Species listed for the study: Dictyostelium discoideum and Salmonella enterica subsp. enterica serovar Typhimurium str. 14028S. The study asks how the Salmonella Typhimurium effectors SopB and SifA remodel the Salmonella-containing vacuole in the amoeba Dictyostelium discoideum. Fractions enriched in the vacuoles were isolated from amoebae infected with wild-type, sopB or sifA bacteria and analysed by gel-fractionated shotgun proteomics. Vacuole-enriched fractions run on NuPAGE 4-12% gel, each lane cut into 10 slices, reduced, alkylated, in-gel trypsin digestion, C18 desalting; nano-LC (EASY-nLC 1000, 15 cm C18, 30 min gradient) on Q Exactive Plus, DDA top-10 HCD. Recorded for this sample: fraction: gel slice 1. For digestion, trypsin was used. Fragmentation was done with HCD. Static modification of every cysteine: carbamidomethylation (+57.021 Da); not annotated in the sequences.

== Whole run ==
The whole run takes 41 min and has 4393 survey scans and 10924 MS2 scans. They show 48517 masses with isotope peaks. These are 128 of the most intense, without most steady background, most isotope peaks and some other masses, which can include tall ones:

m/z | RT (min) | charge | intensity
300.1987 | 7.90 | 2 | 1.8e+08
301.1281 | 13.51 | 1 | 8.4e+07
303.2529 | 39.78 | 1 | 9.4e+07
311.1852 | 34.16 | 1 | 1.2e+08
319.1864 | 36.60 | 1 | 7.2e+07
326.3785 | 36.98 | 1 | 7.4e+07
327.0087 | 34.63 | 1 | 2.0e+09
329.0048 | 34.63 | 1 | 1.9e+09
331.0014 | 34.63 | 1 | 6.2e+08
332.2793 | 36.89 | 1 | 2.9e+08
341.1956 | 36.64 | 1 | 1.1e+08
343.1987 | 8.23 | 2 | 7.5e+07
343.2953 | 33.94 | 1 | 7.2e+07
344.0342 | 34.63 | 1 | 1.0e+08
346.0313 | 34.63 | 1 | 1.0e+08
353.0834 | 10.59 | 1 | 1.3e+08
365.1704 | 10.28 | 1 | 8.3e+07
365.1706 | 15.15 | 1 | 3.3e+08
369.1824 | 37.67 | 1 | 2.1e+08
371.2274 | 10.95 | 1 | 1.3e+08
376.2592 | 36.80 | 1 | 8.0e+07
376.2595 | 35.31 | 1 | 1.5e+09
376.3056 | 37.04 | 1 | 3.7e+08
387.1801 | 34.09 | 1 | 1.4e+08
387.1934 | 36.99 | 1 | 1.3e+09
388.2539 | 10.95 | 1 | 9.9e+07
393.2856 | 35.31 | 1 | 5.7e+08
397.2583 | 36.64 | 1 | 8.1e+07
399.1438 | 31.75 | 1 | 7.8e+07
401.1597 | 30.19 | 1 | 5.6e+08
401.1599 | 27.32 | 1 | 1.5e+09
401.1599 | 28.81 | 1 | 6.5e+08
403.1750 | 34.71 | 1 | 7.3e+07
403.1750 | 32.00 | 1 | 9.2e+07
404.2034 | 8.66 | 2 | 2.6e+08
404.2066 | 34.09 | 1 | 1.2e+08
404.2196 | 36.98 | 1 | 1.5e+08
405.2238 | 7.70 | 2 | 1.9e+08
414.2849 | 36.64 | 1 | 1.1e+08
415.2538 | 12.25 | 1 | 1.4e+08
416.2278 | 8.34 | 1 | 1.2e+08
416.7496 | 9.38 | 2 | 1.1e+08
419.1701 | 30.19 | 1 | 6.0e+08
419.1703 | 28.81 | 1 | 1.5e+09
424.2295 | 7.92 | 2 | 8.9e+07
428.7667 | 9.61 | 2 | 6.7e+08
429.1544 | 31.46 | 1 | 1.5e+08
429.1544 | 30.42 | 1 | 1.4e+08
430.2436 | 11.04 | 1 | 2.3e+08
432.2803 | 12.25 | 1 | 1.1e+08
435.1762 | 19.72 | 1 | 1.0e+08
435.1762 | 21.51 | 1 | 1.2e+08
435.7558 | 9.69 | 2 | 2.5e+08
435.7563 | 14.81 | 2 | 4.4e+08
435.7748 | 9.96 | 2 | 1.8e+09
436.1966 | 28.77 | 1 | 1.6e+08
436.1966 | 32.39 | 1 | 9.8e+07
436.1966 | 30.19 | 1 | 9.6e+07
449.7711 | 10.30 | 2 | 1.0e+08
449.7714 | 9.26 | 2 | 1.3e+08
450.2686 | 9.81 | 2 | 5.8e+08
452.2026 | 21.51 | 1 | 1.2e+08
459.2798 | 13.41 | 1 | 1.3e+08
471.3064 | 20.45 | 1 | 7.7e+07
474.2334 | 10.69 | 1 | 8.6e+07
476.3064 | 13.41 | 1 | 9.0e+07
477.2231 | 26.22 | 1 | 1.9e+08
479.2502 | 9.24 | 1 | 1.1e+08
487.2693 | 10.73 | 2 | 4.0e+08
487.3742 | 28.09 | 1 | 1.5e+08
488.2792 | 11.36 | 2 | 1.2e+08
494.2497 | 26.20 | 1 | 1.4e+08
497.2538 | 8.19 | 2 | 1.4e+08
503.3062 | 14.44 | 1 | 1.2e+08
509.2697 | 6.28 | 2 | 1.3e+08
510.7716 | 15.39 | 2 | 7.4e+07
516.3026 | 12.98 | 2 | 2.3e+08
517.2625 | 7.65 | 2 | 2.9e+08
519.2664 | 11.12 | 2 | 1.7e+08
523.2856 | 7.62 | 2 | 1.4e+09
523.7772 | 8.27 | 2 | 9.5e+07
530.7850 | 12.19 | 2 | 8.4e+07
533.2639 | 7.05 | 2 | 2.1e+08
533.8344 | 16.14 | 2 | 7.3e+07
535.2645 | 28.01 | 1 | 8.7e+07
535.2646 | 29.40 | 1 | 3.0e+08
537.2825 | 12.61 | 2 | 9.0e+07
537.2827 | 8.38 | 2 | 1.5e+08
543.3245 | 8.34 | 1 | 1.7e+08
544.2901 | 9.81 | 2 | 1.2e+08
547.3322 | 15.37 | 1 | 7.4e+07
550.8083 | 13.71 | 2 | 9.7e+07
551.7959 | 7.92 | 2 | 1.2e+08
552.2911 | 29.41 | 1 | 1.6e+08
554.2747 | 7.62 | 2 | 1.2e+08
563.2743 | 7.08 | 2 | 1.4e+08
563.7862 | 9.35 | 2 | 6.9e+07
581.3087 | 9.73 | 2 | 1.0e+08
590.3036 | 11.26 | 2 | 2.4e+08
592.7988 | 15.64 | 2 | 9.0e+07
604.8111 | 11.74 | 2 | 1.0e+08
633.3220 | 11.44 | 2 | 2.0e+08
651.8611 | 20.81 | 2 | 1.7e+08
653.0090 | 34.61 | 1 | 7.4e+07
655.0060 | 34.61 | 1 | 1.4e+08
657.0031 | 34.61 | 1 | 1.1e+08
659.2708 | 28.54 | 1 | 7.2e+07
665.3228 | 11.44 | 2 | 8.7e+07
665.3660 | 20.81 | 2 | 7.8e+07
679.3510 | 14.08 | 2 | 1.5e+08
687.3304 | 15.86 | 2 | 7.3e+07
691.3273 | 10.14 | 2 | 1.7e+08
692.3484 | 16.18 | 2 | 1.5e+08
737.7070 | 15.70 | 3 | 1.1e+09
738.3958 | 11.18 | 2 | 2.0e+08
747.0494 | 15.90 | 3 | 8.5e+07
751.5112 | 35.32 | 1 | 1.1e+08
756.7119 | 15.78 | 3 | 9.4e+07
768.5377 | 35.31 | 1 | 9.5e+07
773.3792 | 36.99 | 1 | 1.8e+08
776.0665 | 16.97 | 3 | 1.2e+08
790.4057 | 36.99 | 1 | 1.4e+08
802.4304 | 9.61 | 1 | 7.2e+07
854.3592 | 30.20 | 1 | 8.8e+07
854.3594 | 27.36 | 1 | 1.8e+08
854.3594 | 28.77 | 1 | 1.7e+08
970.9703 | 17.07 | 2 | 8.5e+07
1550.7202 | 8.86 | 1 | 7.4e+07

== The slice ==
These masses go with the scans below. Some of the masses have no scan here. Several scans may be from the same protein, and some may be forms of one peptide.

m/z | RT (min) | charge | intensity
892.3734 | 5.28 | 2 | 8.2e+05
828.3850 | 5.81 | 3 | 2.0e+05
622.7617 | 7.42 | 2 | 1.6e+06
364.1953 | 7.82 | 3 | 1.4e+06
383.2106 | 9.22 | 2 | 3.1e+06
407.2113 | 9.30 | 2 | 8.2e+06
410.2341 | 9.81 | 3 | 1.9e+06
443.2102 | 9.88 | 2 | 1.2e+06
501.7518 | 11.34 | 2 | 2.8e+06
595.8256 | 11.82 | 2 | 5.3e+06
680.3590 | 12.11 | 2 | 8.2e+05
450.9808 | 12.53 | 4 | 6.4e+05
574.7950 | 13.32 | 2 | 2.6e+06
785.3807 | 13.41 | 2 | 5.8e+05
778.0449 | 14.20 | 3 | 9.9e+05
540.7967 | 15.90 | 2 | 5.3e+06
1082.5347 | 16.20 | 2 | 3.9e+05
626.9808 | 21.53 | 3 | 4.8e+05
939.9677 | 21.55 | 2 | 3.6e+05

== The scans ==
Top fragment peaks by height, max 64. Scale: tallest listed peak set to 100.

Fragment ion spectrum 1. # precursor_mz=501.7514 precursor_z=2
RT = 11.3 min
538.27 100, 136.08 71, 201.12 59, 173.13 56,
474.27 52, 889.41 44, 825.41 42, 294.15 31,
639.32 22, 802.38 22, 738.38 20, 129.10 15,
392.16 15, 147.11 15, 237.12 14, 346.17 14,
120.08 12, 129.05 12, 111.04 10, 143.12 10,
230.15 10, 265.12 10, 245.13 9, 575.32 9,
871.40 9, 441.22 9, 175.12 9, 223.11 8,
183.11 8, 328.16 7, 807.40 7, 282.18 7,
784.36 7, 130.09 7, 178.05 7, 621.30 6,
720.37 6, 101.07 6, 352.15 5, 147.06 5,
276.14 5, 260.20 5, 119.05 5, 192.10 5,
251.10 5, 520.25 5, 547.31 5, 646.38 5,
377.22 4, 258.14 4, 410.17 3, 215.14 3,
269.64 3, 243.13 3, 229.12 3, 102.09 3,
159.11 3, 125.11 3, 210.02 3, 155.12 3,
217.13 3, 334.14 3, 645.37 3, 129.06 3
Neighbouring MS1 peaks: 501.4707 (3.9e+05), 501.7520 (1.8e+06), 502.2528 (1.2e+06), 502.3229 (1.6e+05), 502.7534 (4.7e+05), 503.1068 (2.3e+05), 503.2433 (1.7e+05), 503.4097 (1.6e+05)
Matches:
  ISYTPFM[Oxidation]K (99%)
From: NACHT domain-containing protein (DDB_G0293032, Q54CE3)
Interpreted peaks: y_1 (147.11) | y_2 (294.15) | y_3 (441.22) | y_4 (538.27) | y_4^2+ (269.64) | y_5 (639.32) | y_6 (802.38) | y_7 (889.41) | b_2 (201.12) | y_1-H2O (129.10) | y_1-NH3 (130.09) | y_2-CH4SO (230.15) | y_2-H2O (276.14) | y_3-CH4SO (377.22) | y_4-CH4SO (474.27) | y_4-H2O (520.25) | y_5-CH4SO (575.32) | y_5-H2O (621.30) | y_6-CH4SO (738.38) | y_6-H2O (784.36) | y_7-CH4SO (825.41) | y_7-H2O (871.40) | b_2-H2O (183.11) | b_3-H2O (346.17) | a_2 (173.13) | int. PF-CO (217.13) | int. SY-CO (223.11) | int. YT-CO (237.12) | int. PF (245.13) | int. SY (251.10) | int. YT (265.12) | int. SYT-H2O (334.14) | int. SYT (352.15) | int. PFM[Oxidation] (392.16) | imm F (120.08) | imm Y (136.08)

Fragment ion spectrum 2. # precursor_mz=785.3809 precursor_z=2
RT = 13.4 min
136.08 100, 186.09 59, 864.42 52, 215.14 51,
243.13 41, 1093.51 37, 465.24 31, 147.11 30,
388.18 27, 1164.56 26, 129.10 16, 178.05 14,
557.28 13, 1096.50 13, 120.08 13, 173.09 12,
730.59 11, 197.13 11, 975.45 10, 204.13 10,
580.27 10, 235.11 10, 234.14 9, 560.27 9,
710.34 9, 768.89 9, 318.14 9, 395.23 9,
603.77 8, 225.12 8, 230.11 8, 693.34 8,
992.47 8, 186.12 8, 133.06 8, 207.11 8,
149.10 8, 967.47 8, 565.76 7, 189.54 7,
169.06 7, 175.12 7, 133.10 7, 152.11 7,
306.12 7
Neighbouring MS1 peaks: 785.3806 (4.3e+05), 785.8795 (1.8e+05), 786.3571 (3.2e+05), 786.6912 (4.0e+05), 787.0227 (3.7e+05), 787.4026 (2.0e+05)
Matches:
  ELYATQGNLDGGFGK (99%)
From: LIM-type zinc finger-containing protein (DDB_G0290575, Q54FV6)
Interpreted peaks: y_1 (147.11) | y_2 (204.13) | y_5 (465.24) | y_6 (580.27) | y_9 (864.42) | y_10 (992.47) | y_12 (1164.56) | b_2 (243.13) | y_1-H2O (129.10) | y_2-H2O (186.12) | y_10-NH3 (975.45) | b_2-H2O (225.12) | b_3-H2O (388.18) | b_5-H2O (560.27) | a_2 (215.14) | int. AT (173.09) | int. QG (186.09) | int. YA-CO (207.11) | int. TQ (230.11) | int. YA (235.11) | imm F (120.08) | imm Y (136.08)

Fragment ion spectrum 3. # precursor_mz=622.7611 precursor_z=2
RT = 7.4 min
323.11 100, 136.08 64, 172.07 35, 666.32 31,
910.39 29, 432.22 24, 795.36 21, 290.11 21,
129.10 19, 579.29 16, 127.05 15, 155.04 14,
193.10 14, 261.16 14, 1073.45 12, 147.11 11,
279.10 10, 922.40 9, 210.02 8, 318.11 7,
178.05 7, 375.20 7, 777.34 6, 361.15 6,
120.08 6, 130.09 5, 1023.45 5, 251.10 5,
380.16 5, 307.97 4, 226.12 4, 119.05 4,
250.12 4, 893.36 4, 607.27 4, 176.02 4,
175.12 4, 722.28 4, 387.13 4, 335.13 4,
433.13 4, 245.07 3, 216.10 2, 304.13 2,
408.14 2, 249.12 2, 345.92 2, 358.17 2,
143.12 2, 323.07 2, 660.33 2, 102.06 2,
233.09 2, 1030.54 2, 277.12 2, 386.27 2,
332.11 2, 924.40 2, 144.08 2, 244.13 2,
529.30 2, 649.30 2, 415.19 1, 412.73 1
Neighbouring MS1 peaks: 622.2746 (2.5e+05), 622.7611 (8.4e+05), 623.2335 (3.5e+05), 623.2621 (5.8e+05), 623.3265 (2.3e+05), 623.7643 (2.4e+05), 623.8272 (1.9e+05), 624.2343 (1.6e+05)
Matches:
  GNYDESFGNNK (99%)
From: LIM-type zinc finger-containing protein (DDB_G0290575, Q54FV6)
Interpreted peaks: y_1 (147.11) | y_2 (261.16) | y_3 (375.20) | y_4 (432.22) | y_5 (579.29) | y_6 (666.32) | y_7 (795.36) | y_8 (910.39) | y_9 (1073.45) | b_2 (172.07) | b_3 (335.13) | y_1-H2O (129.10) | y_1-NH3 (130.09) | y_2-NH3 (244.13) | y_3-NH3 (358.17) | y_4-NH3 (415.19) | y_6-NH3 (649.30) | y_7-H2O (777.34) | y_8-NH3 (893.36) | b_2-NH3 (155.04) | b_3-NH3 (318.11) | b_4-NH3 (433.13) | a_2 (144.08) | int. YD-CO (251.10) | int. YD (279.10) | int. DES (332.11) | int. YDE (408.14) | imm E (102.06) | imm F (120.08) | imm Y (136.08)

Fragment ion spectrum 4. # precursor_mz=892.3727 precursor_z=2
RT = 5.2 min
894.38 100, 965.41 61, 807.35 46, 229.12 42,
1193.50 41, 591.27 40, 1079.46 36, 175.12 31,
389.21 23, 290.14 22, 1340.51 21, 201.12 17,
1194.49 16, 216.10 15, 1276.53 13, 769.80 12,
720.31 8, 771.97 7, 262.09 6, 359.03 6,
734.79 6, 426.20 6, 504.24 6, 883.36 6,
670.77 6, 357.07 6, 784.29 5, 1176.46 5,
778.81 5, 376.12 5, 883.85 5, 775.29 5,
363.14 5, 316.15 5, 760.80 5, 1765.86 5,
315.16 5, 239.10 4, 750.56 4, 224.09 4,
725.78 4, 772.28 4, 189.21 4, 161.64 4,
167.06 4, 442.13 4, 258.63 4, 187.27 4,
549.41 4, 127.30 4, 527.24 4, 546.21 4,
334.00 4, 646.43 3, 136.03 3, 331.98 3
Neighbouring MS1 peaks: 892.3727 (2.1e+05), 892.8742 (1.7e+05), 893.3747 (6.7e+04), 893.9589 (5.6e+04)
Matches:
  VESQM[Oxidation]NNASSESDVDR (99%)
From: LIM-type zinc finger-containing protein (DDB_G0290575, Q54FV6)
Interpreted peaks: y_1 (175.12) | y_2 (290.14) | y_3 (389.21) | y_4 (504.24) | y_5 (591.27) | y_6 (720.31) | y_7 (807.35) | y_8 (894.38) | y_9 (965.41) | y_10 (1079.46) | y_11 (1193.50) | y_12 (1340.51) | y_12^2+ (670.77) | y_13^2+ (734.79) | b_2 (229.12) | b_3 (316.15) | y_14-NH3^2+ (769.80) | b_4-H2O (426.20) | b_5-CH4SO (527.24) | b_11-NH3 (1176.46) | a_2 (201.12) | parent-H2O^2+ (883.36) | parent-NH3^2+ (883.85) | int. SQ (216.10) | int. M[Oxidation]N (262.09) | int. SQM[Oxidation] (363.14)

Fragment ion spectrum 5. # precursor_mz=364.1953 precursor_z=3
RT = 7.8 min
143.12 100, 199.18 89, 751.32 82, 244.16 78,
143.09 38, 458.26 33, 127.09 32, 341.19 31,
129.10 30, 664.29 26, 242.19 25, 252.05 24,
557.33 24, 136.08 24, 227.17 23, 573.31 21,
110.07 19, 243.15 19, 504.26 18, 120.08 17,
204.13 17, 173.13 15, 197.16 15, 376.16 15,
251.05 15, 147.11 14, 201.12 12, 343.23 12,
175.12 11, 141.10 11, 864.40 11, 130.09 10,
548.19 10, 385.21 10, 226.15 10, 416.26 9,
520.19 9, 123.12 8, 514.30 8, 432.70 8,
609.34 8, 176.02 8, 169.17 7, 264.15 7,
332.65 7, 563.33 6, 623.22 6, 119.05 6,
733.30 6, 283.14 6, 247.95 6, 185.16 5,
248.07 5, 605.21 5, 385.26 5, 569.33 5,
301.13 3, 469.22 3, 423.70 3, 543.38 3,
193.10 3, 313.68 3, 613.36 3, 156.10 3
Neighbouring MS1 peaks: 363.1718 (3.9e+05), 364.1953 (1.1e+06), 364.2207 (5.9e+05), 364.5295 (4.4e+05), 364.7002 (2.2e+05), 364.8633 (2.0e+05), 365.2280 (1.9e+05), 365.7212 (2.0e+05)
Matches:
  ILLSCYHGK (99%)
From: NACHT domain-containing protein (DDB_G0293032, Q54CE3)
Interpreted peaks: y_1 (147.11) | y_2 (204.13) | y_3 (341.19) | y_4 (504.26) | y_5 (664.29) | y_5^2+ (332.65) | y_6 (751.32) | y_6^2+ (376.16) | y_7 (864.40) | y_7^2+ (432.70) | b_2 (227.17) | y_1-H2O (129.10) | y_1-NH3 (130.09) | y_6-H2O (733.30) | y_7-H2O^2+ (423.70) | a_2 (199.18) | int. SCYH (548.19) | imm H (110.07) | imm Y (136.08)

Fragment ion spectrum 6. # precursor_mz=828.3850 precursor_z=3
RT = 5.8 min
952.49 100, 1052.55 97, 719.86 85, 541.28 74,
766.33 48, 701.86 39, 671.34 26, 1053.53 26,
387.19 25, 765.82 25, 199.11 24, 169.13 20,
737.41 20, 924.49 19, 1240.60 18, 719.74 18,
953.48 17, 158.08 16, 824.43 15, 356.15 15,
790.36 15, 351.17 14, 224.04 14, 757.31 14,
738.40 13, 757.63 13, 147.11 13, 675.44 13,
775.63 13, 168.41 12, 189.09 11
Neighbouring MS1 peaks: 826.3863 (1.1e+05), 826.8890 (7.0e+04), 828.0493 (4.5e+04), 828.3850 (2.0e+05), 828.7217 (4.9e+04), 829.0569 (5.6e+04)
Matches:
  RQQQPVSQPEEEQQQQEEEK with an M+1 precursor (85%)
From: LIM-type zinc finger-containing protein (DDB_G0290575, Q54FV6)
Interpreted peaks: y_1 (147.11) | y_12^2+ (765.82) | b_4 (541.28) | b_6 (737.41) | b_7 (824.43) | b_8 (952.49) | y_3-H2O (387.19) | y_12-NH3^2+ (757.31) | a_8 (924.49) | y_12^2+ isotope (766.33)

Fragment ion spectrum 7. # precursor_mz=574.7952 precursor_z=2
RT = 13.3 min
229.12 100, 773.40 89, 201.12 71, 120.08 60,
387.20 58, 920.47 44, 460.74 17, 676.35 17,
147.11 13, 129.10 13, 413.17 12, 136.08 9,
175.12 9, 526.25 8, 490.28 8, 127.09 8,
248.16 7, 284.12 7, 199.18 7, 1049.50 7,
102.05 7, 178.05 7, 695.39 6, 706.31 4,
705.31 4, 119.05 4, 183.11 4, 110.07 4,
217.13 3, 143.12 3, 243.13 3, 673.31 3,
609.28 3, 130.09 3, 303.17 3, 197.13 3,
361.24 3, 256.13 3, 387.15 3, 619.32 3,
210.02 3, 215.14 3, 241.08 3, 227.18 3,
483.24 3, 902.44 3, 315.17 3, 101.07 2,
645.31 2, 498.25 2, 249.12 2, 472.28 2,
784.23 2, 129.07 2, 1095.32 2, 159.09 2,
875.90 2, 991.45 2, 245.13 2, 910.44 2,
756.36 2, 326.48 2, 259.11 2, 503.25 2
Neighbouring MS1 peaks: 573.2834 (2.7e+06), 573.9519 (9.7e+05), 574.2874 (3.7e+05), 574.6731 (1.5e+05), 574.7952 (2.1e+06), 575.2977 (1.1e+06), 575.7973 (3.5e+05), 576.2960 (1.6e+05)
Matches:
  VEFPGEELTK (99%)
From: NACHT domain-containing protein (DDB_G0293032, Q54CE3)
Interpreted peaks: y_1 (147.11) | y_2 (248.16) | y_3 (361.24) | y_4 (490.28) | y_6 (676.35) | y_7 (773.40) | y_7^2+ (387.20) | y_8 (920.47) | y_8^2+ (460.74) | y_9 (1049.50) | b_2 (229.12) | y_1-H2O (129.10) | y_1-NH3 (130.09) | y_4-H2O (472.28) | a_2 (201.12) | int. LT-H2O (197.13) | int. LT (215.14) | int. FP-CO (217.13) | int. EL (243.13) | int. FP (245.13) | int. PGE (284.12) | int. PGEE (413.17) | int. PGEEL (526.25) | imm E (102.05) | imm F (120.08)

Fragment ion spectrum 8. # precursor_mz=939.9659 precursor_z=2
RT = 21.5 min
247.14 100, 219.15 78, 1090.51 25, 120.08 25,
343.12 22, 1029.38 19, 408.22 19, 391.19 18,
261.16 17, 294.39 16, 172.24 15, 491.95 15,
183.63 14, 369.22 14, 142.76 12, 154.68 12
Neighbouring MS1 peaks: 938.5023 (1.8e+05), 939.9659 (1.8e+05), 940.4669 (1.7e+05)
Matches:
  VFVSNLETFGDYVFNK (90%)
From: NACHT domain-containing protein (DDB_G0293032, Q54CE3)
Interpreted peaks: y_2 (261.16) | y_3 (408.22) | y_9 (1090.51) | b_2 (247.14) | a_2 (219.15) | imm F (120.08)

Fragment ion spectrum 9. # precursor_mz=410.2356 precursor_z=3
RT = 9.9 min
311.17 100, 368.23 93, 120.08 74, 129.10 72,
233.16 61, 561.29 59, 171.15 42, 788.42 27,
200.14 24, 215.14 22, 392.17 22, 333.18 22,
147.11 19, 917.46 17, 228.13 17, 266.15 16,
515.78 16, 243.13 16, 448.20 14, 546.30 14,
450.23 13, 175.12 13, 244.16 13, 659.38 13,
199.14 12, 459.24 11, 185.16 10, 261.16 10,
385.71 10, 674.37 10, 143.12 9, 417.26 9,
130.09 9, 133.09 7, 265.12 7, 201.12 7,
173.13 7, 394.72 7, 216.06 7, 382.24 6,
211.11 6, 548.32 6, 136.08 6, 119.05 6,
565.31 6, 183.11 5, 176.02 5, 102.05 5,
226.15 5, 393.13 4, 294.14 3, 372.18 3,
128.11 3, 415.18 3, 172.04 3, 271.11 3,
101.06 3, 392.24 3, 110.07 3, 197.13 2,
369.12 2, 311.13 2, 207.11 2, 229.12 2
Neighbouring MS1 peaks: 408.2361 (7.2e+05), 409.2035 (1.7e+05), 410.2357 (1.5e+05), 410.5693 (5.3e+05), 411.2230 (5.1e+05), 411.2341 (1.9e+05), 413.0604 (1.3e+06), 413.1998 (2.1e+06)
Matches:
  VVLEELENKR (99%)
From: LIM-type zinc finger-containing protein (DDB_G0290575, Q54FV6)
Interpreted peaks: y_1 (175.12) | y_3 (417.26) | y_4 (546.30) | y_5 (659.38) | y_6 (788.42) | y_6^2+ (394.72) | y_7 (917.46) | y_7^2+ (459.24) | y_8^2+ (515.78) | y_9^2+ (565.31) | b_2 (199.14) | y_6-H2O^2+ (385.71) | y_7-H2O^2+ (450.23) | a_2 (171.15) | int. LEE (372.18) | imm E (102.05)

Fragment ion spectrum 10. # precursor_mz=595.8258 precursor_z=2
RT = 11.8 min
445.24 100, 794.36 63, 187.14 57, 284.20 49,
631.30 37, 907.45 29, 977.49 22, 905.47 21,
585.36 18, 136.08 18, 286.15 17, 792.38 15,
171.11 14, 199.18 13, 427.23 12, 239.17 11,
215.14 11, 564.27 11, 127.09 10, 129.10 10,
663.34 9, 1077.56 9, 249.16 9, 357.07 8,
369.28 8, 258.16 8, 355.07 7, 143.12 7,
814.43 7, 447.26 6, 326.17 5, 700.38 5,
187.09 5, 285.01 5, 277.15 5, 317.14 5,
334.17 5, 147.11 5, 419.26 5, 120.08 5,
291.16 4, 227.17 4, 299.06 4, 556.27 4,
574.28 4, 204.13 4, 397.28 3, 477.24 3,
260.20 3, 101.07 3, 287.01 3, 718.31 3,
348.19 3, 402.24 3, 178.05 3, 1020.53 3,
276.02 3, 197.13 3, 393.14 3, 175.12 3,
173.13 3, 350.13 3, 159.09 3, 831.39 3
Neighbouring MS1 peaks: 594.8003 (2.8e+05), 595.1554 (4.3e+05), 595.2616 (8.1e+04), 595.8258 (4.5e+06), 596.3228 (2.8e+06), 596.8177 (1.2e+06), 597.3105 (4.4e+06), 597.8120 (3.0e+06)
Matches:
  IGIIYGEPGSGK (99%)
From: NACHT domain-containing protein (DDB_G0293032, Q54CE3)
Interpreted peaks: y_1 (147.11) | y_2 (204.13) | y_3 (291.16) | y_4 (348.19) | y_5 (445.24) | y_6 (574.28) | y_7 (631.30) | y_8 (794.36) | y_9 (907.45) | y_10 (1020.53) | y_11 (1077.56) | b_2 (171.11) | b_3 (284.20) | b_4 (397.28) | y_1-H2O (129.10) | y_5-H2O (427.23) | y_6-H2O (556.27) | a_2 (143.12) | a_4 (369.28) | int. II-CO (199.18) | int. II (227.17) | int. IY-CO (249.16) | int. IY (277.15) | int. IYG (334.17) | int. YGE (350.13) | int. GIIY (447.26) | imm Y (136.08)

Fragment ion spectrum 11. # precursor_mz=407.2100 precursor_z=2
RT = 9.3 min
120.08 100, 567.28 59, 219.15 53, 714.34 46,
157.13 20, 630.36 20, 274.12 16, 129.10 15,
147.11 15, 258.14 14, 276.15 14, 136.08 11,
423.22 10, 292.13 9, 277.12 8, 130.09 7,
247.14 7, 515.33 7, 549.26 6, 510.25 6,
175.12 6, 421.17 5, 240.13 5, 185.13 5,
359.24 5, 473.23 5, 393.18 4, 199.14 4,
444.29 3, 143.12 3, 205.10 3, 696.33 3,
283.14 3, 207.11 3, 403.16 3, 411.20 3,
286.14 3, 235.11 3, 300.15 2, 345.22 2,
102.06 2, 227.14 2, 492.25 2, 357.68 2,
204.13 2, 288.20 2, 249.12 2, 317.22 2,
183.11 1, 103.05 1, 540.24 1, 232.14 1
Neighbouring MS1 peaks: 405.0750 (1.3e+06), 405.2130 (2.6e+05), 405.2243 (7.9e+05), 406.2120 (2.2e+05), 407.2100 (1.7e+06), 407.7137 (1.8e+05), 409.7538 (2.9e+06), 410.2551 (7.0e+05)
Matches:
  VFGSFEK (99%)
From: NACHT domain-containing protein (DDB_G0293032, Q54CE3)
Interpreted peaks: y_1 (147.11) | y_2 (276.15) | y_3 (423.22) | y_4 (510.25) | y_5 (567.28) | y_6 (714.34) | y_6^2+ (357.68) | b_2 (247.14) | y_1-H2O (129.10) | y_1-NH3 (130.09) | y_2-H2O (258.14) | y_4-H2O (492.25) | y_5-H2O (549.26) | y_6-H2O (696.33) | a_2 (219.15) | int. FG (205.10) | int. SF-CO (207.11) | int. SF (235.11) | int. FE-CO (249.12) | int. FGS-H2O (274.12) | int. FE (277.12) | int. FGS (292.13) | int. GSFE (421.17) | imm E (102.06) | imm F (120.08)

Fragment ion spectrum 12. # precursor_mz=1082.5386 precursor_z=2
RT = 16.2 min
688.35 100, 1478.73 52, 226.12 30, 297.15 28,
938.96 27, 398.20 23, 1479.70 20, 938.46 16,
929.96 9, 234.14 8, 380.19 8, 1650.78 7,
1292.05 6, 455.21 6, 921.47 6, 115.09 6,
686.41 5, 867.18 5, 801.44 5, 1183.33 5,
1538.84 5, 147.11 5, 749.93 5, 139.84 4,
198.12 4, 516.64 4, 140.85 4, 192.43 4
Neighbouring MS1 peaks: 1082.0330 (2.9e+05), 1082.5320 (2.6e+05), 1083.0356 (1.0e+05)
Matches:
  WTPQATPTGTSSFIPVEESK with an M+1 precursor (90%)
From: LIM-type zinc finger-containing protein (DDB_G0290575, Q54FV6)
Interpreted peaks: y_1 (147.11) | y_2 (234.14) | y_6 (688.35) | y_7 (801.44) | y_14 (1478.73) | y_18^2+ (938.46) | y_18-NH3^2+ (929.96) | int. PQ-CO (198.12) | int. PQ (226.12) | int. PQA (297.15) | int. TPQA (398.20) | int. PVEE (455.21) | y_18^2+ isotope (938.96)

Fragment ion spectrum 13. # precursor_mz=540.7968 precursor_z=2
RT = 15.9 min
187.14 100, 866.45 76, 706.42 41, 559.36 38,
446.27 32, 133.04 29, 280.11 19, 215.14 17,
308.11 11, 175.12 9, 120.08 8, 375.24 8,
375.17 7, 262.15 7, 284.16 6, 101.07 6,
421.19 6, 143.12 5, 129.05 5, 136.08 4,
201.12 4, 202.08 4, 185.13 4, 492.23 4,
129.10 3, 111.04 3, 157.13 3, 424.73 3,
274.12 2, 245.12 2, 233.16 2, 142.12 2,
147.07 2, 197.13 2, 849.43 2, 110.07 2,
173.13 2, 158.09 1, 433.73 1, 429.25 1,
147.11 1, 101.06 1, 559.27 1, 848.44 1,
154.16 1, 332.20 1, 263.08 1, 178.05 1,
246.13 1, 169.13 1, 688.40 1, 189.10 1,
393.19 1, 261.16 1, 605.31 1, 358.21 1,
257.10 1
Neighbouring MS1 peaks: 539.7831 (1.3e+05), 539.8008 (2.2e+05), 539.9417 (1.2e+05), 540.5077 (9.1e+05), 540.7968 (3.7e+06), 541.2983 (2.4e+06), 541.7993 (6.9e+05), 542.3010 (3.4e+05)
Matches:
  TLCFIALSR (99%)
From: NACHT domain-containing protein (DDB_G0293032, Q54CE3)
Interpreted peaks: y_1 (175.12) | y_2 (262.15) | y_3 (375.24) | y_4 (446.27) | y_5 (559.36) | y_6 (706.42) | y_7 (866.45) | y_7^2+ (433.73) | b_2 (215.14) | b_3 (375.17) | y_1-NH3 (158.09) | y_2-NH3 (245.12) | y_3-NH3 (358.21) | y_4-NH3 (429.25) | y_7-H2O (848.44) | y_7-NH3 (849.43) | y_7-H2O^2+ (424.73) | b_2-H2O (197.13) | a_2 (187.14) | int. IA-CO (157.13) | int. LS-CO (173.13) | int. IA (185.13) | int. LS (201.12) | int. FI-CO (233.16) | int. LC-CO (246.13) | int. FI (261.16) | int. LC (274.12) | int. CF-CO (280.11) | int. CF (308.11) | int. FIA (332.20) | int. LCF (421.19) | int. CFIA (492.23) | imm F (120.08) | imm C(cam) (133.04)

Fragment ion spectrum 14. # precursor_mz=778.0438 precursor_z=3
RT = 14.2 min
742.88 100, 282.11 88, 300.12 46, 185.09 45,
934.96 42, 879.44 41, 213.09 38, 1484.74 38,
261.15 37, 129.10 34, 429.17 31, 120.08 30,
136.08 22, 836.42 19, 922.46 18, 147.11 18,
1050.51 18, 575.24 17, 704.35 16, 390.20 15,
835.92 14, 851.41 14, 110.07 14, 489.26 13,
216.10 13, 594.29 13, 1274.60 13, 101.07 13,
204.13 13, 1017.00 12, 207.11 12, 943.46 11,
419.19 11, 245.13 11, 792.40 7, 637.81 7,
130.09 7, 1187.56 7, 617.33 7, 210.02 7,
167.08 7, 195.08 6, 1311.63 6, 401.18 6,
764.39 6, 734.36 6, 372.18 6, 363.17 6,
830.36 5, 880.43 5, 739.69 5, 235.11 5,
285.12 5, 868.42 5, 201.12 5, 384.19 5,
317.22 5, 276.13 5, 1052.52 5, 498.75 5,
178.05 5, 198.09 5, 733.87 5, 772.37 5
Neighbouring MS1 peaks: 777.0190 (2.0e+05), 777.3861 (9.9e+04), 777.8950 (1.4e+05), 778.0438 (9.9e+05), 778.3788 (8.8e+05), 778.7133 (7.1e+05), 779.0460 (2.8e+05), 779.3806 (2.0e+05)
Matches:
  DPSFQSSVPLSHQASFQVENK (99%)
From: NACHT domain-containing protein (DDB_G0293032, Q54CE3)
Interpreted peaks: y_1 (147.11) | y_2 (261.15) | y_3 (390.20) | y_4 (489.26) | y_5 (617.33) | y_6 (764.39) | y_7 (851.41) | y_8 (922.46) | y_9 (1050.51) | y_10 (1187.56) | y_10^2+ (594.29) | y_11 (1274.60) | y_11^2+ (637.81) | y_13 (1484.74) | y_13^2+ (742.88) | y_14^2+ (792.40) | y_15^2+ (835.92) | y_16^2+ (879.44) | y_17^2+ (943.46) | y_18^2+ (1017.00) | y_20^3+ (739.69) | b_2 (213.09) | b_3 (300.12) | b_5 (575.24) | y_1-H2O (129.10) | y_1-NH3 (130.09) | y_3-H2O (372.18) | y_13-H2O^2+ (733.87) | y_13-NH3^2+ (734.36) | y_17-NH3^2+ (934.96) | b_2-H2O (195.08) | b_3-H2O (282.11) | b_4-H2O (429.17) | b_8-H2O (830.36) | a_2 (185.09) | parent-NH3^3+ (772.37) | int. QS-H2O (198.09) | int. LS (201.12) | int. SF-CO (207.11) | int. QS (216.10) | int. SF (235.11) | int. FQ (276.13) | int. SFQ (363.17) | imm Q (101.07) | imm H (110.07) | imm F (120.08) | y_15^2+ isotope (836.42)

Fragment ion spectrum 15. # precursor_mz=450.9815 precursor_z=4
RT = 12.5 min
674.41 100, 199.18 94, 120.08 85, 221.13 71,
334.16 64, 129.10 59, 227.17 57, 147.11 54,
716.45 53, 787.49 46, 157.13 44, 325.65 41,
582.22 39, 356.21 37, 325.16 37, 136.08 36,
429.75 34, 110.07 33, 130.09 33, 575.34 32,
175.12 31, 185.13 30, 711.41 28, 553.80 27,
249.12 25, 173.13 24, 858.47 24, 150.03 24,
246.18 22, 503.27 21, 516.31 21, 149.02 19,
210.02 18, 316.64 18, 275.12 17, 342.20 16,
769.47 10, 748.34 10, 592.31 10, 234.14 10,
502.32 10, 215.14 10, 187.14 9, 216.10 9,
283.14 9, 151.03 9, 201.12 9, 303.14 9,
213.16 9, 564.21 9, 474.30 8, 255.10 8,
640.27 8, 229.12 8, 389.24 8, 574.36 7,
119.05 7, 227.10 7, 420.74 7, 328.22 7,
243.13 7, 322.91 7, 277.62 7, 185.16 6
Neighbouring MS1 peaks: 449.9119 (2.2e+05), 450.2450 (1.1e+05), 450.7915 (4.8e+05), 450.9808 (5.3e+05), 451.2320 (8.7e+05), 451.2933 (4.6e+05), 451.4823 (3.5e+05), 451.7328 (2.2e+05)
Matches:
  GGDHNTITFFHNTIVK (99%)
From: NACHT domain-containing protein (DDB_G0293032, Q54CE3)
Interpreted peaks: y_1 (147.11) | y_2 (246.18) | y_5 (574.36) | y_6 (711.41) | y_6^2+ (356.21) | y_7 (858.47) | y_7^2+ (429.75) | y_8^2+ (503.27) | y_9^2+ (553.80) | b_6 (582.22) | y_1-H2O (129.10) | y_1-NH3 (130.09) | y_7-H2O^2+ (420.74) | b_6-H2O (564.21) | imm H (110.07) | imm F (120.08)

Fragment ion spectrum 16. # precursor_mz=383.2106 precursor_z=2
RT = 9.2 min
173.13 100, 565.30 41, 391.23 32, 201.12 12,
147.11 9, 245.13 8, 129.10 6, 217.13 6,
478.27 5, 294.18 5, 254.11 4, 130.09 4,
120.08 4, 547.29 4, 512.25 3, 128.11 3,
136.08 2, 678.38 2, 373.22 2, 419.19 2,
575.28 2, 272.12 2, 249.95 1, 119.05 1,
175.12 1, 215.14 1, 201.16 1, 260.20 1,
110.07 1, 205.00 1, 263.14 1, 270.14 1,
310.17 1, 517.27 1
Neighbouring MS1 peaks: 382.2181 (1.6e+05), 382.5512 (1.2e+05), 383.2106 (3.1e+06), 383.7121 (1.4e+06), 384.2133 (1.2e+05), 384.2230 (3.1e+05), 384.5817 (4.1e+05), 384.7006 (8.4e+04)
Matches:
  SLSSPFK (99%)
From: NACHT domain-containing protein (DDB_G0293032, Q54CE3)
Interpreted peaks: y_1 (147.11) | y_2 (294.18) | y_3 (391.23) | y_4 (478.27) | y_5 (565.30) | y_6 (678.38) | b_2 (201.12) | y_1-H2O (129.10) | y_1-NH3 (130.09) | y_3-H2O (373.22) | y_5-H2O (547.29) | b_3-H2O (270.14) | a_2 (173.13) | int. PF-CO (217.13) | int. PF (245.13) | int. SSP-H2O (254.11) | int. SSP (272.12) | int. SSPF (419.19) | imm F (120.08)

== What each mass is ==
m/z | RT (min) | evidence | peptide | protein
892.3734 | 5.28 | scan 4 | VESQM[Oxidation]NNASSESDVDR | LIM-type zinc finger-containing protein (Q54FV6)
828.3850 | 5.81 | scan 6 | RQQQPVSQPEEEQQQQEEEK with an M+1 precursor | LIM-type zinc finger-containing protein (Q54FV6)
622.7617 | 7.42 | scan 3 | GNYDESFGNNK | LIM-type zinc finger-containing protein (Q54FV6)
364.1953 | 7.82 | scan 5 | ILLSCYHGK | NACHT domain-containing protein (Q54CE3)
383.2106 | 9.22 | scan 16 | SLSSPFK | NACHT domain-containing protein (Q54CE3)
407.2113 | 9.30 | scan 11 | VFGSFEK | NACHT domain-containing protein (Q54CE3)
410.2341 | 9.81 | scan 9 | VVLEELENKR | LIM-type zinc finger-containing protein (Q54FV6)
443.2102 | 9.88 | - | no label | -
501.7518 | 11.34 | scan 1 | ISYTPFM[Oxidation]K | NACHT domain-containing protein (Q54CE3)
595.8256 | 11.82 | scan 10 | IGIIYGEPGSGK | NACHT domain-containing protein (Q54CE3)
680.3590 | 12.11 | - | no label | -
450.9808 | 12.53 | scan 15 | GGDHNTITFFHNTIVK | NACHT domain-containing protein (Q54CE3)
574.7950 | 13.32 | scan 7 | VEFPGEELTK | NACHT domain-containing protein (Q54CE3)
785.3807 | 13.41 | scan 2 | ELYATQGNLDGGFGK | LIM-type zinc finger-containing protein (Q54FV6)
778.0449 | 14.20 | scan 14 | DPSFQSSVPLSHQASFQVENK | NACHT domain-containing protein (Q54CE3)
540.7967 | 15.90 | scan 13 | TLCFIALSR | NACHT domain-containing protein (Q54CE3)
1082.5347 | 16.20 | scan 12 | WTPQATPTGTSSFIPVEESK with an M+1 precursor | LIM-type zinc finger-containing protein (Q54FV6)
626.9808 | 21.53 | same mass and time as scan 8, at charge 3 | VFVSNLETFGDYVFNK | NACHT domain-containing protein (Q54CE3)
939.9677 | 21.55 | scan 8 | VFVSNLETFGDYVFNK | NACHT domain-containing protein (Q54CE3)

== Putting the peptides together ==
- Scans 1, 5, 7, 8, 10, 11, 13, 14, 15 and 16: 10 peptides of NACHT domain-containing protein (DDB_G0293032, Q54CE3). These scans cover residues 4-13, 25-32, 93-99, 286-306, 344-359, 419-430, 544-552, 622-628, 664-672 and 715-730 of its 1565 residues.
- Scans 2, 3, 4, 6, 9 and 12: 6 peptides of LIM-type zinc finger-containing protein (DDB_G0290575, Q54FV6). These scans cover residues 90-109, 195-205, 267-276, 312-326, 354-369 and 383-402 of its 472 residues.